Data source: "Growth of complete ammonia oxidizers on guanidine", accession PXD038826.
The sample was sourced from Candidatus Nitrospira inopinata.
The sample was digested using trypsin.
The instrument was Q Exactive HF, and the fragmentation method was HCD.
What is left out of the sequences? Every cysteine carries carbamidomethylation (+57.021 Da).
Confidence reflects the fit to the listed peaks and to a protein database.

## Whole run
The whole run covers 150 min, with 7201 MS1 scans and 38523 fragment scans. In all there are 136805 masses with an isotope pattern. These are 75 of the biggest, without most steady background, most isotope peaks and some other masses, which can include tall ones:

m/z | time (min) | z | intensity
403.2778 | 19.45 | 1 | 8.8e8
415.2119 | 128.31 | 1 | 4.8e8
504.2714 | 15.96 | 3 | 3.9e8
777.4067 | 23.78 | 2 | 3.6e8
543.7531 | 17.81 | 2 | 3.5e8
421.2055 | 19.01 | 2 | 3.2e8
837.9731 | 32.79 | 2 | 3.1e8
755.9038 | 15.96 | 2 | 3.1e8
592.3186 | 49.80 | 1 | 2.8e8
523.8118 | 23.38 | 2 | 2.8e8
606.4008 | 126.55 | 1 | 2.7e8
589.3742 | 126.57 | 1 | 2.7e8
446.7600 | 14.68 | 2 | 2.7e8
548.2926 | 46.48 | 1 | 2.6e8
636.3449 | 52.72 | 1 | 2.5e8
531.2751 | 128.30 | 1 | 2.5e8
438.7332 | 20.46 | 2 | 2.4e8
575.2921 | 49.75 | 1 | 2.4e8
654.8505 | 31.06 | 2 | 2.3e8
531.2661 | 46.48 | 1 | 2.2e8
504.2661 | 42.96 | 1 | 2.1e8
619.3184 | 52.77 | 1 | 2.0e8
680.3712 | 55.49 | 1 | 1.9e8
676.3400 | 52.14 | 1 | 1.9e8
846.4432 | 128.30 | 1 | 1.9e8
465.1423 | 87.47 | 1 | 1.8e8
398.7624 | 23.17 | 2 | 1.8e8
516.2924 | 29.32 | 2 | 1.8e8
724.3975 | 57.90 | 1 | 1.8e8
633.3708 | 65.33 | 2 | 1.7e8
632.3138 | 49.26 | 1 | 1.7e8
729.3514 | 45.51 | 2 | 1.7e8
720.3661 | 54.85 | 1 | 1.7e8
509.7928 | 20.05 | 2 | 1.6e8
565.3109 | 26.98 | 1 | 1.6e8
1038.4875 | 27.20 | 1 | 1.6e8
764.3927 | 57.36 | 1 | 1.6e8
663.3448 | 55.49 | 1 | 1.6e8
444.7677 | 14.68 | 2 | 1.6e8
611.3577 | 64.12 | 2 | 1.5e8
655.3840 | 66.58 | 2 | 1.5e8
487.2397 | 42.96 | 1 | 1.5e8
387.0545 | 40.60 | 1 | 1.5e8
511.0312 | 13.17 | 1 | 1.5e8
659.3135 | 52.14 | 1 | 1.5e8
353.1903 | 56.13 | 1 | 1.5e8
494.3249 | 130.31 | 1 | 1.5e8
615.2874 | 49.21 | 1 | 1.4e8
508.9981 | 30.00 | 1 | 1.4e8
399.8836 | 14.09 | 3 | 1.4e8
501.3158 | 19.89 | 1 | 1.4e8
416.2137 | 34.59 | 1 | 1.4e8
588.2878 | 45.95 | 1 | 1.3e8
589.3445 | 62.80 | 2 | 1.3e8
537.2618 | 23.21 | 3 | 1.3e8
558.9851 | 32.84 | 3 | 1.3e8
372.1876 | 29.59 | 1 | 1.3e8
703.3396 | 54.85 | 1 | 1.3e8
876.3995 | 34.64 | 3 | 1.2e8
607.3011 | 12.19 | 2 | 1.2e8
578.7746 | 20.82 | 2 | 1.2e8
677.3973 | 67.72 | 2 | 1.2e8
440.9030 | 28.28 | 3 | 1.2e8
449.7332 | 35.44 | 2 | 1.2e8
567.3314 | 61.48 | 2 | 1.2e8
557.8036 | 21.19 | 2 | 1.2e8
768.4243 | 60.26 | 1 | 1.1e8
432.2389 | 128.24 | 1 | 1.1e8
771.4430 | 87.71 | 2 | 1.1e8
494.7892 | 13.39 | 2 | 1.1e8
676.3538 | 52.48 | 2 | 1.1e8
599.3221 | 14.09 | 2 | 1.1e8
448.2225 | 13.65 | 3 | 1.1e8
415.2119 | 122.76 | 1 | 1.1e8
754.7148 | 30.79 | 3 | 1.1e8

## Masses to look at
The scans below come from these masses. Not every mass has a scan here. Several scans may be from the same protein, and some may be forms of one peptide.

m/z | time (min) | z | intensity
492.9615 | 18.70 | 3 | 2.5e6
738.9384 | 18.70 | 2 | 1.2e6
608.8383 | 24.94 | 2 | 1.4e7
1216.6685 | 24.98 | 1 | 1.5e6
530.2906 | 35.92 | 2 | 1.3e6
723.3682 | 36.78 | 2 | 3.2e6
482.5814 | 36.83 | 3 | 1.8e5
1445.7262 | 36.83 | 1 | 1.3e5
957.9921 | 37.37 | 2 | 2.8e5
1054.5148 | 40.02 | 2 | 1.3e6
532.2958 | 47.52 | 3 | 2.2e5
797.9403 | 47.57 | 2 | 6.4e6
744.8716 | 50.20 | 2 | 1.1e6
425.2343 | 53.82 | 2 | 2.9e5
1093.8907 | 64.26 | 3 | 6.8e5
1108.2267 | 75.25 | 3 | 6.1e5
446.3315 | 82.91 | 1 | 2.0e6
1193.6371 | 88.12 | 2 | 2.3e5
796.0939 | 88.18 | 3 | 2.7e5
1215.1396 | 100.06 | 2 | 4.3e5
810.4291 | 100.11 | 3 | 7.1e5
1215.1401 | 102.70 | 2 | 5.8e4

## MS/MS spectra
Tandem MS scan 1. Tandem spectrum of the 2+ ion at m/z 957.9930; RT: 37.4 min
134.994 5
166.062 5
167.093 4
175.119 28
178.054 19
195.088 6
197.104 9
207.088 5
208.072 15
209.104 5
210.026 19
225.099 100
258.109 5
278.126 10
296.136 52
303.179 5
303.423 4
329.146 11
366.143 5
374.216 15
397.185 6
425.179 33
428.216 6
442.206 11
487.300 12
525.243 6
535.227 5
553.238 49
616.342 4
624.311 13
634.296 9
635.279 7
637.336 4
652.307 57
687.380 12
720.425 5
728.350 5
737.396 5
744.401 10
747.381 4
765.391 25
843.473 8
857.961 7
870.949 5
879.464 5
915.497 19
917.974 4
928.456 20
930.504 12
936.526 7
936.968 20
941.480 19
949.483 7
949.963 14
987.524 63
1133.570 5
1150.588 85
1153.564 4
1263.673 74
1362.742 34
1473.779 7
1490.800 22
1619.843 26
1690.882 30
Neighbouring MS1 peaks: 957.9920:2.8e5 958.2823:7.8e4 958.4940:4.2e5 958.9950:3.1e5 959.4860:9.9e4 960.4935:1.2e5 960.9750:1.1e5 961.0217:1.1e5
Candidate peptides:
  SHAEQVIYGSVQEIAQR: confident, 99%
Annotation: {"y1": 175.12, "a2": 197.10, "b2-H2O": 207.09, "HA internal": 209.10, "b2": 225.10, "EQ internal": 258.11, "b3-H2O": 278.13, "b3": 296.14, "y2": 303.18, "AEQ internal": 329.15, "y3": 374.22, "a4": 397.19, "b4": 425.18, "AEQV internal": 428.22, "y4": 487.30, "a5": 525.24, "b5-H2O": 535.23, "b5": 553.24, "y5": 616.34, "a6": 624.31, "b6-H2O": 634.30, "b6-NH3": 635.28, "b6": 652.31, "y13-NH3++": 737.40, "y6": 744.40, "b7-H2O": 747.38, "b7": 765.39, "y7": 843.47, "b8": 928.46, "y8": 930.50, "p-NH3++": 949.48, "y9": 987.52, "y10-NH3": 1133.57, "y10": 1150.59, "b11-H2O": 1153.56, "y11": 1263.67, "y12": 1362.74, "y13-NH3": 1473.78, "y13": 1490.80, "y14": 1619.84, "y15": 1690.88}

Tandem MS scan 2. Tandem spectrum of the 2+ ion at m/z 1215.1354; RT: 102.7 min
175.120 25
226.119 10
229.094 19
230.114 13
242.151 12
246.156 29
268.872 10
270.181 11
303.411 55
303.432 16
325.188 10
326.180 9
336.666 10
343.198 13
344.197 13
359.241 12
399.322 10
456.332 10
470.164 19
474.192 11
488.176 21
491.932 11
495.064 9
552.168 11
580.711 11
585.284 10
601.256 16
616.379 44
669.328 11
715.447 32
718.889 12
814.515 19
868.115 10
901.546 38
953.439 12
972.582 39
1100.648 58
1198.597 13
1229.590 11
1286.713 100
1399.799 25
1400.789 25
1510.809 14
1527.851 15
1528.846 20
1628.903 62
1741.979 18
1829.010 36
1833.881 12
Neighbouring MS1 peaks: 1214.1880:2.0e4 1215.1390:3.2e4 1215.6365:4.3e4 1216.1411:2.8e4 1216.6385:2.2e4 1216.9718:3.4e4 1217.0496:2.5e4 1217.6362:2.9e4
Candidate peptides:
  (carb)-NASDGISLTQIADGAASVVGSLLAR: tentative, 60%
  anything else: tentative, 40%
Annotation: {"y1": 175.12, "b2": 229.09, "TQ internal": 230.11, "QI internal": 242.15, "y2": 246.16, "LTQ-H2O internal": 325.19, "LTQ internal": 343.20, "y3": 359.24, "b5-H2O": 470.16, "b5": 488.18, "b6": 601.26, "y6": 616.38, "y7": 715.45, "y8": 814.52, "y9": 901.55, "y10": 972.58, "y12": 1100.65, "y14": 1286.71, "y15": 1399.80, "y16-NH3": 1510.81, "y16": 1527.85, "y16 iso1": 1528.85, "y17": 1628.90, "y18": 1741.98, "y19": 1829.01}

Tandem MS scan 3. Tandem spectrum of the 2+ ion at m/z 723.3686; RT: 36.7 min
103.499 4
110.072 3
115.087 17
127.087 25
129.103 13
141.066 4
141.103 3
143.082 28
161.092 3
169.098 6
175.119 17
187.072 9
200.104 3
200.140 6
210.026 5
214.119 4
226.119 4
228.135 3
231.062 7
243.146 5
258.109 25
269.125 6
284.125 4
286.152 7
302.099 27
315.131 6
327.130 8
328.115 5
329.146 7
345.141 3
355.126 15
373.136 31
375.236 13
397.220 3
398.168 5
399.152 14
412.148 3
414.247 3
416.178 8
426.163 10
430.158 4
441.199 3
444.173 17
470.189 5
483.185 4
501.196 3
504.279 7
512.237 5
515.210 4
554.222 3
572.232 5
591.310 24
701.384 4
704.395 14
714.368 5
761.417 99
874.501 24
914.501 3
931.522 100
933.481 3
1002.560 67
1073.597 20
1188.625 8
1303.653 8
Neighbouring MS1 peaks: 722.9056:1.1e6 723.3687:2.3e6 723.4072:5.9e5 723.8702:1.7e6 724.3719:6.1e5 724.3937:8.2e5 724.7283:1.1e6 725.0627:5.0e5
Candidate peptides:
  AADDAAGLGLSESLR: confident, 99%
Annotation: {"a2": 115.09, "b2": 143.08, "y1": 175.12, "AD internal": 187.07, "AAG internal": 200.10, "GLG internal": 228.14, "DD internal": 231.06, "b3": 258.11, "ADD internal": 302.10, "DAAG internal": 315.13, "a4": 345.14, "b4-H2O": 355.13, "b4": 373.14, "y3": 375.24, "a5": 416.18, "b5-H2O": 426.16, "b5": 444.17, "y4": 504.28, "b6": 515.21, "b7-H2O": 554.22, "b7": 572.23, "y5": 591.31, "y6": 704.40, "p-H2O++": 714.37, "y7": 761.42, "y8": 874.50, "y9-NH3": 914.50, "y9": 931.52, "y10": 1002.56, "y11": 1073.60, "y12": 1188.63, "y13": 1303.65}

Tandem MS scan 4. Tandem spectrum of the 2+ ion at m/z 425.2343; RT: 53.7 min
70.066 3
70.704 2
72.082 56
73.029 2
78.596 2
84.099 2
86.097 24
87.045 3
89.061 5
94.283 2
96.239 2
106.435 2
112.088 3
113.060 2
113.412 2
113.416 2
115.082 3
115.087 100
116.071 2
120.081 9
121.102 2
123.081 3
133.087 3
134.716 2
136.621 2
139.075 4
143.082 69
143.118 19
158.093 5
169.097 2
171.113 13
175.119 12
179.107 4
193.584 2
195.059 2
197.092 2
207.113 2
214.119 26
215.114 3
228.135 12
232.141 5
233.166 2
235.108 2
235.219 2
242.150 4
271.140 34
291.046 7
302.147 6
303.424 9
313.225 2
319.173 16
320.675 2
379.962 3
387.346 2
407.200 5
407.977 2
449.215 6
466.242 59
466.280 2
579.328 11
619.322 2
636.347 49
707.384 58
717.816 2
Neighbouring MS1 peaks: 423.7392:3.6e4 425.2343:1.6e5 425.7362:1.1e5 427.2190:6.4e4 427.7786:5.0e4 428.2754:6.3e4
Candidate peptides:
  (carb)-VAGLFSGR: fairly confident, 85%
  anything else: doubtful, 15%
Annotation: {"Imm-V": 72.08, "Imm-L/I": 86.10, "Imm-R-NH3": 112.09, "a1": 115.09, "Imm-F": 120.08, "b1": 143.08, "GL-CO internal": 143.12, "y1-NH3": 158.09, "GL internal": 171.11, "y1": 175.12, "FS-CO internal": 207.11, "b2": 214.12, "y2-NH3": 215.11, "y2": 232.14, "FS internal": 235.11, "AGL internal": 242.15, "b3": 271.14, "y3-NH3": 302.15, "y3": 319.17, "y4-NH3": 449.22, "y4": 466.24, "y5": 579.33, "y6-NH3": 619.32, "y6": 636.35, "y7": 707.38}

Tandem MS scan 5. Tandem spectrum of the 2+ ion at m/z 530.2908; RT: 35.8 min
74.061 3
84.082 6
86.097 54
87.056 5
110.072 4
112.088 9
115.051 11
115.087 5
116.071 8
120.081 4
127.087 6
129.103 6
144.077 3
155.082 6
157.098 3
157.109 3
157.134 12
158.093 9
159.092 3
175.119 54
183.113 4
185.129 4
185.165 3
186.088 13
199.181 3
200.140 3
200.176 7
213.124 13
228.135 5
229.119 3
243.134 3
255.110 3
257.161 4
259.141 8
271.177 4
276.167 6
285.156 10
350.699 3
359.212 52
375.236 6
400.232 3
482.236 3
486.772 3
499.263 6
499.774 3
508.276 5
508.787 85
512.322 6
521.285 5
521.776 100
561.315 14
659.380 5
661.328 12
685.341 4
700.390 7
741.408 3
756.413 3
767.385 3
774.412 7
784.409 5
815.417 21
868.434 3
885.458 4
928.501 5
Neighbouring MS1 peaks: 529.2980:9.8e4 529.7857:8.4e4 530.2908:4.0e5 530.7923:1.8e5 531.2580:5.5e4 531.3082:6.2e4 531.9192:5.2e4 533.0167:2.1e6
Candidate peptides:
  (carb)-AIDRWVTR: fairly confident, 85%
  anything else: doubtful, 15%
Annotation: {"Imm-T": 74.06, "Imm-L/I": 86.10, "a1": 87.06, "Imm-R-NH3": 112.09, "b1": 115.05, "y1-H2O": 157.11, "y1-NH3": 158.09, "Imm-W": 159.09, "y1": 175.12, "a2": 200.14, "b2": 228.14, "ID internal": 229.12, "y2-NH3": 259.14, "y2": 276.17, "y5-NH3++": 350.70, "y5++": 359.21, "y3": 375.24, "b4-NH3": 482.24, "b4": 499.26, "p-H2O++": 521.29, "p-NH3++": 521.78, "y4": 561.32, "b5": 685.34, "y5-NH3": 700.39, "a6": 756.41, "b6-NH3": 767.39, "b6": 784.41, "y6-NH3": 815.42, "b7-NH3": 868.43, "b7": 885.46, "y7-NH3": 928.50}

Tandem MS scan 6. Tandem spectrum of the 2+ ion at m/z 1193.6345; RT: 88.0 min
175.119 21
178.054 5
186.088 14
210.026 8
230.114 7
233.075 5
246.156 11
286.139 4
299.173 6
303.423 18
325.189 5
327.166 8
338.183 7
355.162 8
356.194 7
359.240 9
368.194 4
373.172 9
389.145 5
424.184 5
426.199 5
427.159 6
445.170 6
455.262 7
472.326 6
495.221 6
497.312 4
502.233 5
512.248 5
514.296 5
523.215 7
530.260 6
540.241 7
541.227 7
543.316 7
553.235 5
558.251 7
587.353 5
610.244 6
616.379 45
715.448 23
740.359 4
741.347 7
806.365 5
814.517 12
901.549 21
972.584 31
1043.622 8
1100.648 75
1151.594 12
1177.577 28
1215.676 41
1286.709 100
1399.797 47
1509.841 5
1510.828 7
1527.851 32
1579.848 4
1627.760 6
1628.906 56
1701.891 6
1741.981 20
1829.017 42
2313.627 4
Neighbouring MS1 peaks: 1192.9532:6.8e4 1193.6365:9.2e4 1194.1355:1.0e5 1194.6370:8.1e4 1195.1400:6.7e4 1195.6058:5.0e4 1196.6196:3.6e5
Candidate peptides:
  NASDGISLTQIADGAASVVGSLLAR: confident, 99%
Annotation: {"y1": 175.12, "b2": 186.09, "TQ internal": 230.11, "y2": 246.16, "DGI internal": 286.14, "y3": 359.24, "SDGI internal": 373.17, "b5-H2O": 427.16, "b5": 445.17, "y4": 472.33, "a6": 530.26, "b6-H2O": 540.24, "b6-NH3": 541.23, "b6": 558.25, "y6": 616.38, "y7": 715.45, "b8-H2O": 740.36, "b8-NH3": 741.35, "y8": 814.52, "y9": 901.55, "y10": 972.58, "y11": 1043.62, "y12": 1100.65, "y13": 1215.68, "y14": 1286.71, "y15": 1399.80, "y16-H2O": 1509.84, "y16-NH3": 1510.83, "y16": 1527.85, "y17": 1628.91, "y18": 1741.98, "y19": 1829.02}

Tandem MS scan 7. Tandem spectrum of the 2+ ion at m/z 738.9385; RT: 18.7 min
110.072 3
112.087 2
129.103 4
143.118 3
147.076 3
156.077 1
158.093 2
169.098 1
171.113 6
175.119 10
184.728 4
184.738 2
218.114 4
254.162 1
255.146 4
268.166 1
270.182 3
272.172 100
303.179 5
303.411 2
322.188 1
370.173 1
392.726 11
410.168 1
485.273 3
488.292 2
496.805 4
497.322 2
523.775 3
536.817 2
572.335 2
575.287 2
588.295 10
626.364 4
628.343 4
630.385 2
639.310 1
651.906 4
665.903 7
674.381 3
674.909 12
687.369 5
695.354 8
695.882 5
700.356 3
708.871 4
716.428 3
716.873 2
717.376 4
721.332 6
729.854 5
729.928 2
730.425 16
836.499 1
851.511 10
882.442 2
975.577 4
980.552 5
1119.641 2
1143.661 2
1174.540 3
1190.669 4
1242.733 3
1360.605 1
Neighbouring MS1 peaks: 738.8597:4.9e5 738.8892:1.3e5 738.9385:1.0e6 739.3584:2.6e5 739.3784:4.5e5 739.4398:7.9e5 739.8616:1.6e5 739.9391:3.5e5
Candidate peptides:
  VAVAREPIRPAVAQ: confident, 99%
Annotation: {"Imm-R-NH3": 112.09, "a2": 143.12, "y1": 147.08, "b2": 171.11, "y2": 218.11, "PAV internal": 268.17, "b3": 270.18, "y5": 485.27, "b9-NH3++": 488.29, "b9++": 496.81, "b5": 497.32, "b10-NH3++": 536.82, "b11-NH3++": 572.34, "b6": 626.36, "b12++": 630.39, "b13++": 665.90, "p-H2O++": 729.93, "p-NH3++": 730.43, "b8": 836.50, "y8": 851.51, "b9-NH3": 975.58, "y9": 980.55, "b11-NH3": 1143.66, "y11-NH3": 1190.67, "b12-NH3": 1242.73}

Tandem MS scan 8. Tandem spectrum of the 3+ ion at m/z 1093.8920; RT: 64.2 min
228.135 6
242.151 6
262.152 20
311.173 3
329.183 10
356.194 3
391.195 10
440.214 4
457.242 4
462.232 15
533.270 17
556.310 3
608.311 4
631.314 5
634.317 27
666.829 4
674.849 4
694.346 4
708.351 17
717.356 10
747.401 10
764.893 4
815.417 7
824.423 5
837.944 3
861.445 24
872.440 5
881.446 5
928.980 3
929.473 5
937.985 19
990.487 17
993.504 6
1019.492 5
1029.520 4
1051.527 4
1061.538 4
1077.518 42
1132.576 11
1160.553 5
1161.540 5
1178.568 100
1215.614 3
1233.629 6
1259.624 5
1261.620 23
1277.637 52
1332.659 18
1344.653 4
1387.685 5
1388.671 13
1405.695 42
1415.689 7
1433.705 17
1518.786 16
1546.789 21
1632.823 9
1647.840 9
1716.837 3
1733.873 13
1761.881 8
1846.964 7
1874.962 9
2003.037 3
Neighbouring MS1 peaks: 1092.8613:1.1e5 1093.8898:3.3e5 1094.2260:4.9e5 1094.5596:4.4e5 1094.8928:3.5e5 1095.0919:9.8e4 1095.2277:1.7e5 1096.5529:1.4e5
Candidate peptides:
  AEYGSLQNRLEATITNLQVTSENLTAAESR: confident, 99%
Annotation: {"NL internal": 228.14, "LQ internal": 242.15, "y2": 262.15, "SLQ-H2O internal": 311.17, "SLQ internal": 329.18, "LQN internal": 356.19, "y3": 391.20, "TNLQ internal": 457.24, "y4": 462.23, "y5": 533.27, "b11++": 631.31, "y6": 634.32, "b12++": 666.83, "y13-H2O++": 694.35, "b13-H2O++": 708.35, "b13++": 717.36, "y7": 747.40, "b14-H2O++": 764.89, "b15-H2O++": 815.42, "b15++": 824.42, "y8": 861.45, "b16-H2O++": 872.44, "b16++": 881.45, "b17-H2O++": 928.98, "b17-NH3++": 929.47, "b17++": 937.99, "y9": 990.49, "b18-NH3++": 993.50, "b9": 1019.49, "y10": 1077.52, "b10": 1132.58, "y11-H2O": 1160.55, "y11-NH3": 1161.54, "y11": 1178.57, "a11": 1233.63, "y12-H2O": 1259.62, "b11": 1261.62, "y12": 1277.64, "b12": 1332.66, "y13-H2O": 1387.69, "y13-NH3": 1388.67, "y13": 1405.70, "b13-H2O": 1415.69, "b13": 1433.71, "y14": 1518.79, "b14": 1546.79, "y15": 1632.82, "b15": 1647.84, "y16-NH3": 1716.84, "y16": 1733.87, "b16": 1761.88, "y17": 1846.96, "b17": 1874.96, "b18": 2003.04}

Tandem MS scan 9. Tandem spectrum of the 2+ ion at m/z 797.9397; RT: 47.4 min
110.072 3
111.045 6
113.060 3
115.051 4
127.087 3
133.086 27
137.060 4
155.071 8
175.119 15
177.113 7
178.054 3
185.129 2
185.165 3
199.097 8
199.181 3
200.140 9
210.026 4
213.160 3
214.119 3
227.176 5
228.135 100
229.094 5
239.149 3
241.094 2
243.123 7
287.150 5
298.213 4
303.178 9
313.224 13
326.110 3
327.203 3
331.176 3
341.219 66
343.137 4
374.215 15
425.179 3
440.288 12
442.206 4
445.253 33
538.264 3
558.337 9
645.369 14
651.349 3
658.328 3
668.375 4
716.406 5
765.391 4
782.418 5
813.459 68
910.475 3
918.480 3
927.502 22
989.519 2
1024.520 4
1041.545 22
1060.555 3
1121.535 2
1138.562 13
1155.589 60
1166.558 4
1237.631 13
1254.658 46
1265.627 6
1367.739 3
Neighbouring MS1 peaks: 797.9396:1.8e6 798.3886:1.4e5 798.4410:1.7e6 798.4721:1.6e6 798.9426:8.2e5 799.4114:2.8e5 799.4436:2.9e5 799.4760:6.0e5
Candidate peptides:
  (carb)-ALIVNNNPASIAAQR: fairly confident, 85%
  anything else: doubtful, 15%
Annotation: {"b1": 115.05, "y1": 175.12, "IA internal": 185.13, "IV-CO internal": 185.17, "LI-CO internal": 199.18, "a2": 200.14, "IV internal": 213.16, "VN internal": 214.12, "LI internal": 227.18, "b2": 228.14, "NN internal": 229.09, "y2": 303.18, "a3": 313.22, "IVN internal": 327.20, "b3": 341.22, "NNN internal": 343.14, "y3": 374.22, "b4": 440.29, "VNNN internal": 442.21, "y4": 445.25, "y5": 558.34, "y6": 645.37, "b6-NH3": 651.35, "b6": 668.38, "y7": 716.41, "b7-NH3": 765.39, "b7": 782.42, "y8": 813.46, "y9-NH3": 910.48, "y9": 927.50, "y10-NH3": 1024.52, "y10": 1041.55, "y11-NH3": 1138.56, "y11": 1155.59, "y12-NH3": 1237.63, "y12": 1254.66, "y13": 1367.74}

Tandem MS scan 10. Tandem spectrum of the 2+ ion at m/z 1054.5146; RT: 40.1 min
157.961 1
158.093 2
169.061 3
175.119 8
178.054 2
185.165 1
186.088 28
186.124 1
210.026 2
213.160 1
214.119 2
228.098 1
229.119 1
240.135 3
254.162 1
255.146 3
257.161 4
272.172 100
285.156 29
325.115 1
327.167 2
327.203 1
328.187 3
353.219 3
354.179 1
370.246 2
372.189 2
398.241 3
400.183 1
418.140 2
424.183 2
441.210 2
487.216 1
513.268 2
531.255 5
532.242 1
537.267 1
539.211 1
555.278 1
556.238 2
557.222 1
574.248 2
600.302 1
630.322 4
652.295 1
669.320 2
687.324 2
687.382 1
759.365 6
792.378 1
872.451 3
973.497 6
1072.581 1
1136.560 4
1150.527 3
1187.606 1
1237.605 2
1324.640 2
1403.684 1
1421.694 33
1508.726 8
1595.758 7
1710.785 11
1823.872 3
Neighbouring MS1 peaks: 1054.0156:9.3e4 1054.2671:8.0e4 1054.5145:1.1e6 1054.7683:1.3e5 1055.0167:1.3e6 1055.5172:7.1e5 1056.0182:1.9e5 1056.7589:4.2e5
Candidate peptides:
  ANVIDSSPSTYTIEVSGDPR: confident, 99%
Annotation: {"a2": 158.09, "b2-NH3": 169.06, "y1": 175.12, "VI-CO internal": 185.17, "b2": 186.09, "NV-CO internal": 186.12, "VI internal": 213.16, "NV internal": 214.12, "ID internal": 229.12, "y2-H2O": 254.16, "y2-NH3": 255.15, "a3": 257.16, "y2": 272.17, "b3": 285.16, "NVI internal": 327.20, "VID internal": 328.19, "a4": 370.25, "b4": 398.24, "b5": 513.27, "y5": 531.26, "b6": 600.30, "y6": 630.32, "b7-H2O": 669.32, "y7": 759.37, "y8": 872.45, "y9": 973.50, "y10": 1136.56, "y11": 1237.61, "y12": 1324.64, "y13-H2O": 1403.68, "y13": 1421.69, "y14": 1508.73, "y15": 1595.76, "y16": 1710.79, "y17": 1823.87}

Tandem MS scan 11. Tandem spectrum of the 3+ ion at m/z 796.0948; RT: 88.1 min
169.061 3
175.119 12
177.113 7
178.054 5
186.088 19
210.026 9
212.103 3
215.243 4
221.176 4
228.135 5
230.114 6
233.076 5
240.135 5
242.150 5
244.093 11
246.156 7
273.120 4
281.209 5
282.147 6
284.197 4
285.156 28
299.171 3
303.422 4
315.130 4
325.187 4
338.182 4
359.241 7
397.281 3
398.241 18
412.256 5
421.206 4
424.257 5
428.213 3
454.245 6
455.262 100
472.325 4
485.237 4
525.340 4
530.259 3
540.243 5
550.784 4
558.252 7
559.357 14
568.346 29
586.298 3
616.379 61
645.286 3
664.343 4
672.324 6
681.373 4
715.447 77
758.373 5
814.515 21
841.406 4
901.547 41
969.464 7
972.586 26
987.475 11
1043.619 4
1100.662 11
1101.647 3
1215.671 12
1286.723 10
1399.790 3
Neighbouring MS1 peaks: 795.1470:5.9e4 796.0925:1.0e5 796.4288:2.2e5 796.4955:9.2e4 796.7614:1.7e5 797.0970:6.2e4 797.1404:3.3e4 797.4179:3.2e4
The same neutral mass as scan 6, in a different charge state and at about the same time. Recurring here: that scan's y6, y7, y8, y9, y10, y11, y13 and y15.
Candidate peptides:
  NASDGISLTQIADGAASVVGSLLAR: confident, 99%
Annotation: {"b2-NH3": 169.06, "y1": 175.12, "b2": 186.09, "TQ-H2O internal": 212.10, "TQ internal": 230.11, "QI internal": 242.15, "ADG internal": 244.09, "y2": 246.16, "b3": 273.12, "ADGA internal": 315.13, "y3": 359.24, "QIAD internal": 428.21, "y4": 472.33, "a6": 530.26, "b6-H2O": 540.24, "b6": 558.25, "y5": 559.36, "y6": 616.38, "b7": 645.29, "y7": 715.45, "b8": 758.37, "y8": 814.52, "b9-H2O": 841.41, "y9": 901.55, "b10-H2O": 969.46, "y10": 972.59, "b10": 987.48, "y11": 1043.62, "y13": 1215.67, "y15": 1399.79}

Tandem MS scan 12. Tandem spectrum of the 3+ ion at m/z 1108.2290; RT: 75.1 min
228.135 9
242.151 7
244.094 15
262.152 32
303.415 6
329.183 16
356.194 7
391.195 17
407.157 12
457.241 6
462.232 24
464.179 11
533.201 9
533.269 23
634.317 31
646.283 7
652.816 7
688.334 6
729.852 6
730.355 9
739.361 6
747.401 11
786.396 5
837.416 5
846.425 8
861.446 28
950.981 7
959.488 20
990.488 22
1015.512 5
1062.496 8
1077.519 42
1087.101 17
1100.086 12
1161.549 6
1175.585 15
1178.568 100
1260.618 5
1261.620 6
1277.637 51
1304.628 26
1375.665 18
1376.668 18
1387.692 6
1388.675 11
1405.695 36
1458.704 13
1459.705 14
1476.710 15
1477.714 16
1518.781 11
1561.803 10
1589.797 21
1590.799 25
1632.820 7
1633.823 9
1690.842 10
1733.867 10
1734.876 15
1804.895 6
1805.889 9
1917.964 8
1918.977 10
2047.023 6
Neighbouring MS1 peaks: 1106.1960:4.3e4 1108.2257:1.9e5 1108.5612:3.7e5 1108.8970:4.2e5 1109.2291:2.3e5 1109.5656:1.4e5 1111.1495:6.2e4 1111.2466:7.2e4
Compared with scan 8, the neutral mass is about 43.01 Da heavier. Recurring here: that scan's y9, y10, y11, y12, y13, y14, y15 and y16. Shifted by that mass, divided by the ion's charge: scan 8's b9 to 1062.50, b10 to 1175.59, b11 to 1304.63, b11++ to 652.82, b12 to 1375.67.
Candidate peptides:
  (carb)-AEYGSLQNRLEATITNLQVTSENLTAAESR: leaning, 65%
  anything else: doubtful, 35%
Annotation: {"NL internal": 228.14, "LQ internal": 242.15, "b2": 244.09, "y2": 262.15, "SLQ internal": 329.18, "LQN internal": 356.19, "y3": 391.20, "b3": 407.16, "TNLQ internal": 457.24, "y4": 462.23, "b4": 464.18, "b5-H2O": 533.20, "y5": 533.27, "y6": 634.32, "b6-H2O": 646.28, "b11++": 652.82, "b12++": 688.33, "b13-H2O++": 729.85, "b13-H2O++ iso1": 730.36, "y7": 747.40, "b14-H2O++": 786.40, "b15-NH3++": 837.42, "y8": 861.45, "b17-NH3++": 950.98, "b17++": 959.49, "y9": 990.49, "b9": 1062.50, "y10": 1077.52, "y11-NH3": 1161.55, "b10": 1175.59, "y11": 1178.57, "y12-NH3": 1260.62, "y12-NH3 iso1": 1261.62, "y12": 1277.64, "b11": 1304.63, "b12": 1375.67, "b12 iso1": 1376.67, "y13-H2O": 1387.69, "y13-NH3": 1388.68, "y13": 1405.70, "b13-H2O": 1458.70, "b13-H2O iso1": 1459.71, "b13": 1476.71, "b13 iso1": 1477.71, "y14": 1518.78, "a14": 1561.80, "b14": 1589.80, "b14 iso1": 1590.80, "y15": 1632.82, "y15 iso1": 1633.82, "b15": 1690.84, "y16": 1733.87, "y16 iso1": 1734.88, "b16": 1804.90, "b16 iso1": 1805.89, "b17": 1917.96, "b17 iso1": 1918.98}

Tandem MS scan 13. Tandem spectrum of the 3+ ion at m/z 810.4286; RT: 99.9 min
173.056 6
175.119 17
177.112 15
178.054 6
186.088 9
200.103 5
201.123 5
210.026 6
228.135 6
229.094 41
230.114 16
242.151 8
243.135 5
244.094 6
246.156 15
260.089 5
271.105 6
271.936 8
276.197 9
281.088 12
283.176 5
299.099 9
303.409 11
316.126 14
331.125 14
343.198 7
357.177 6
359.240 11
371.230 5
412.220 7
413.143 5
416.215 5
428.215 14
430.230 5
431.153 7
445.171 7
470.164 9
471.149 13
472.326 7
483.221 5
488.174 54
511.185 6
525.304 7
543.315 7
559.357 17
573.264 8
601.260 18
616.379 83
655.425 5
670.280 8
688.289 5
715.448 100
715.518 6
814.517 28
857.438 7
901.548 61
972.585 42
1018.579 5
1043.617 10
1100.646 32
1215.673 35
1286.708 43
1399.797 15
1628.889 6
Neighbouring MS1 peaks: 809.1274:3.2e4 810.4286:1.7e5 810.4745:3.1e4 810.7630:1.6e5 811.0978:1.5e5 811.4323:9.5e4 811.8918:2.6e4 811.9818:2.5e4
Against scan 11, this peptide measures about 43.00 Da heavier. Recurring here: scan 11's y6, y7, y8, y9, y10, y11, y13 and y15. Moved by the same mass: scan 11's b2 to 229.09, b3 to 316.13, b6 to 601.26, b7 to 688.29.
Candidate peptides:
  (carb)-NASDGISLTQIADGAASVVGSLLAR: fairly confident, 85%
  anything else: doubtful, 15%
Annotation: {"DG internal": 173.06, "y1": 175.12, "GAA internal": 200.10, "IS internal": 201.12, "b2": 229.09, "TQ internal": 230.11, "QI internal": 242.15, "ADG internal": 244.09, "y2": 246.16, "SDG internal": 260.09, "b3-NH3": 299.10, "b3": 316.13, "ASDG internal": 331.13, "LTQ internal": 343.20, "IADG internal": 357.18, "y3": 359.24, "GISL internal": 371.23, "b4-H2O": 413.14, "QIAD internal": 428.22, "SLTQ internal": 430.23, "b4": 431.15, "b5-H2O": 470.16, "b5-NH3": 471.15, "y4": 472.33, "b5": 488.17, "y5": 559.36, "a6": 573.26, "b6": 601.26, "y6": 616.38, "b7-H2O": 670.28, "b7": 688.29, "y7": 715.45, "y8": 814.52, "y9": 901.55, "y10": 972.59, "y11": 1043.62, "y12": 1100.65, "y13": 1215.67, "y14": 1286.71, "y15": 1399.80, "y17": 1628.89}

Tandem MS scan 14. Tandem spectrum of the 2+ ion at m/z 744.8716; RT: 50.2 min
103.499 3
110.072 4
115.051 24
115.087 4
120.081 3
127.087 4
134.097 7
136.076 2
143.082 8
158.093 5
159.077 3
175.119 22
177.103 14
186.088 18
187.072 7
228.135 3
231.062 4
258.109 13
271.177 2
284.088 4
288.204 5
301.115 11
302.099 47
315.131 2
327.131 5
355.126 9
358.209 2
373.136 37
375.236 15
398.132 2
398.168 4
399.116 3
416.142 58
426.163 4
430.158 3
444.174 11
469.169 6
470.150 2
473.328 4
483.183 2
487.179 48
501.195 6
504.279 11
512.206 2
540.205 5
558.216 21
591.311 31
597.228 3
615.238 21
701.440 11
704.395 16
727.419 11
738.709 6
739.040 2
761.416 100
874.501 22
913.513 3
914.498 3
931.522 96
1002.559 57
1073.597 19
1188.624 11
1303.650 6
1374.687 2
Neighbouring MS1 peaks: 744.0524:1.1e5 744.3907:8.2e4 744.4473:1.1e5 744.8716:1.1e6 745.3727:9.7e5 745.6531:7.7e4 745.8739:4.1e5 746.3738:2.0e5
Against scan 3, this peptide measures about 43.01 Da heavier. The peaks in common include that scan's y6, y7, y8, y9, y10, y11, y12 and y13. Moved by the same mass: that scan's b2 to 186.09, b3 to 301.12, b4 to 416.14, b5 to 487.18, b6 to 558.22.
Candidate peptides:
  (carb)-AADDAAGLGLSESLR: leaning, 80%
  anything else: doubtful, 20%
Annotation: {"b1": 115.05, "AA-CO internal": 115.09, "AA internal": 143.08, "a2": 158.09, "AD-CO internal": 159.08, "y1": 175.12, "b2": 186.09, "AD internal": 187.07, "GLG internal": 228.14, "DD internal": 231.06, "DAA internal": 258.11, "y2-NH3": 271.18, "y2": 288.20, "b3": 301.12, "ADD internal": 302.10, "DAAG internal": 315.13, "y3-NH3": 358.21, "ADDA internal": 373.14, "y3": 375.24, "b4-H2O": 398.13, "b4": 416.14, "b5-H2O": 469.17, "b5": 487.18, "y4": 504.28, "b6-H2O": 540.21, "b6": 558.22, "y5": 591.31, "b7-H2O": 597.23, "b7": 615.24, "y6": 704.40, "y7": 761.42, "y8": 874.50, "y9-H2O": 913.51, "y9-NH3": 914.50, "y9": 931.52, "y10": 1002.56, "y11": 1073.60, "y12": 1188.62, "y13": 1303.65, "y14": 1374.69}

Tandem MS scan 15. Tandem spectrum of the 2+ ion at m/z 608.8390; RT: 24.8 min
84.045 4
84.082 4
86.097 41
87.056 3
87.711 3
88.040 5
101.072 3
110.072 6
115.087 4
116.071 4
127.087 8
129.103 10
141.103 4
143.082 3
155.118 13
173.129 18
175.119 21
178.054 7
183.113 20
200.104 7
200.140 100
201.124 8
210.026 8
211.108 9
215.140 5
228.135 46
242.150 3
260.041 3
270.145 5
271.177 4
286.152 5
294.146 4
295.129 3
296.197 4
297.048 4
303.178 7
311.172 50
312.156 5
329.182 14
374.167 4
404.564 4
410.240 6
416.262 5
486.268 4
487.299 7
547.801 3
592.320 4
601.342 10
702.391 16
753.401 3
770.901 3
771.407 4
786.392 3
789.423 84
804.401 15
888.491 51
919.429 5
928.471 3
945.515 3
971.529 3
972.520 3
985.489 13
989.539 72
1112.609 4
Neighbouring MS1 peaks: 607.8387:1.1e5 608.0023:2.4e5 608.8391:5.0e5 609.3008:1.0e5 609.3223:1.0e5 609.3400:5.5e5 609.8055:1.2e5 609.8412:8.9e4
Candidate peptides:
  NLTVSTNALQR: confident, 99%
Annotation: {"Imm-Q-NH3": 84.05, "Imm-L/I": 86.10, "a1": 87.06, "Imm-Q": 101.07, "TV-CO internal": 173.13, "y1": 175.12, "TV-H2O internal": 183.11, "a2": 200.14, "TV internal": 201.12, "b2-NH3": 211.11, "LT internal": 215.14, "b2": 228.14, "LQ internal": 242.15, "y2-NH3": 286.15, "y2": 303.18, "b3-H2O": 311.17, "b3-NH3": 312.16, "b3": 329.18, "STNA internal": 374.17, "b4-H2O": 410.24, "y3": 416.26, "y9-H2O++": 486.27, "y4": 487.30, "y5": 601.34, "y6": 702.39, "y7-H2O": 771.41, "y7": 789.42, "y8": 888.49, "y9-H2O": 971.53, "y9-NH3": 972.52, "y9": 989.54}
Probable second peptide in the scan: AAGVDPDGAAAFR, charge 2, m/z 609.30; its peaks: b2 143.08, b3 200.10, y6 592.32, y8 804.40, y9 919.43

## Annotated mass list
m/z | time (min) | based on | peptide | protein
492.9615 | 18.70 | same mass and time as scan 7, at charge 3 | VAVAREPIRPAVAQ | ilvH
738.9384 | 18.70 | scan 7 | VAVAREPIRPAVAQ | ilvH
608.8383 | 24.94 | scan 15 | NLTVSTNALQR | hag
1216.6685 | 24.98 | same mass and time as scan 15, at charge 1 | NLTVSTNALQR | hag
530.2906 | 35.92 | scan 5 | (carb)-AIDRWVTR | htpX
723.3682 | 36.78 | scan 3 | AADDAAGLGLSESLR | hag
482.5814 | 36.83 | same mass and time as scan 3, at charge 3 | AADDAAGLGLSESLR | hag
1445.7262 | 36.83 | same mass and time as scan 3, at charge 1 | AADDAAGLGLSESLR | hag
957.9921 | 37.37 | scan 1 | SHAEQVIYGSVQEIAQR | htpX
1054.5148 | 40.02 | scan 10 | ANVIDSSPSTYTIEVSGDPR | ilvH
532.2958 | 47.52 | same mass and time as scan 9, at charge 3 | (carb)-ALIVNNNPASIAAQR | hag
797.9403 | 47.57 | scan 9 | (carb)-ALIVNNNPASIAAQR | hag
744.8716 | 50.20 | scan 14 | (carb)-AADDAAGLGLSESLR (uncertain) | hag, if the peptide is right
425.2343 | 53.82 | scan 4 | (carb)-VAGLFSGR | ilvH
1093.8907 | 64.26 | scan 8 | AEYGSLQNRLEATITNLQVTSENLTAAESR | hag
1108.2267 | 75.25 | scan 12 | (carb)-AEYGSLQNRLEATITNLQVTSENLTAAESR (uncertain) | hag, if the peptide is right
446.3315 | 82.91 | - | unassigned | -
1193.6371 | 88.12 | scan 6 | NASDGISLTQIADGAASVVGSLLAR | hag
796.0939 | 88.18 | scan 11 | NASDGISLTQIADGAASVVGSLLAR | hag
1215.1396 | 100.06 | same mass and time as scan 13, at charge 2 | (carb)-NASDGISLTQIADGAASVVGSLLAR | hag
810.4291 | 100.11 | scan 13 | (carb)-NASDGISLTQIADGAASVVGSLLAR | hag
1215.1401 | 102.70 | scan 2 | (carb)-NASDGISLTQIADGAASVVGSLLAR (uncertain) | hag, if the peptide is right

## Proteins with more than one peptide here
- Scans 1 and 5: 2 peptides of Protease HtpX homolog (htpX, A0A0S4KUW9, Candidatus Nitrospira). These scans cover residues 85-101 and 245-252 of its 295 residues.
- Scans 3, 6, 8, 9, 11, 13 and 15: 5 peptides of Flagellin (hag, A0A0S4KVJ2, Candidatus Nitrospira). These scans cover residues 2-27, 41-55, 67-91 and 203-232 of its 275 residues. Scans 2, 12 and 14 may belong here too.
- Scans 4, 7 and 10: 3 peptides of Acetolactate synthase small subunit (ilvH, A0A0S4KPH1, Candidatus Nitrospira). These scans cover residues 19-26, 110-129 and 152-165 of its 172 residues.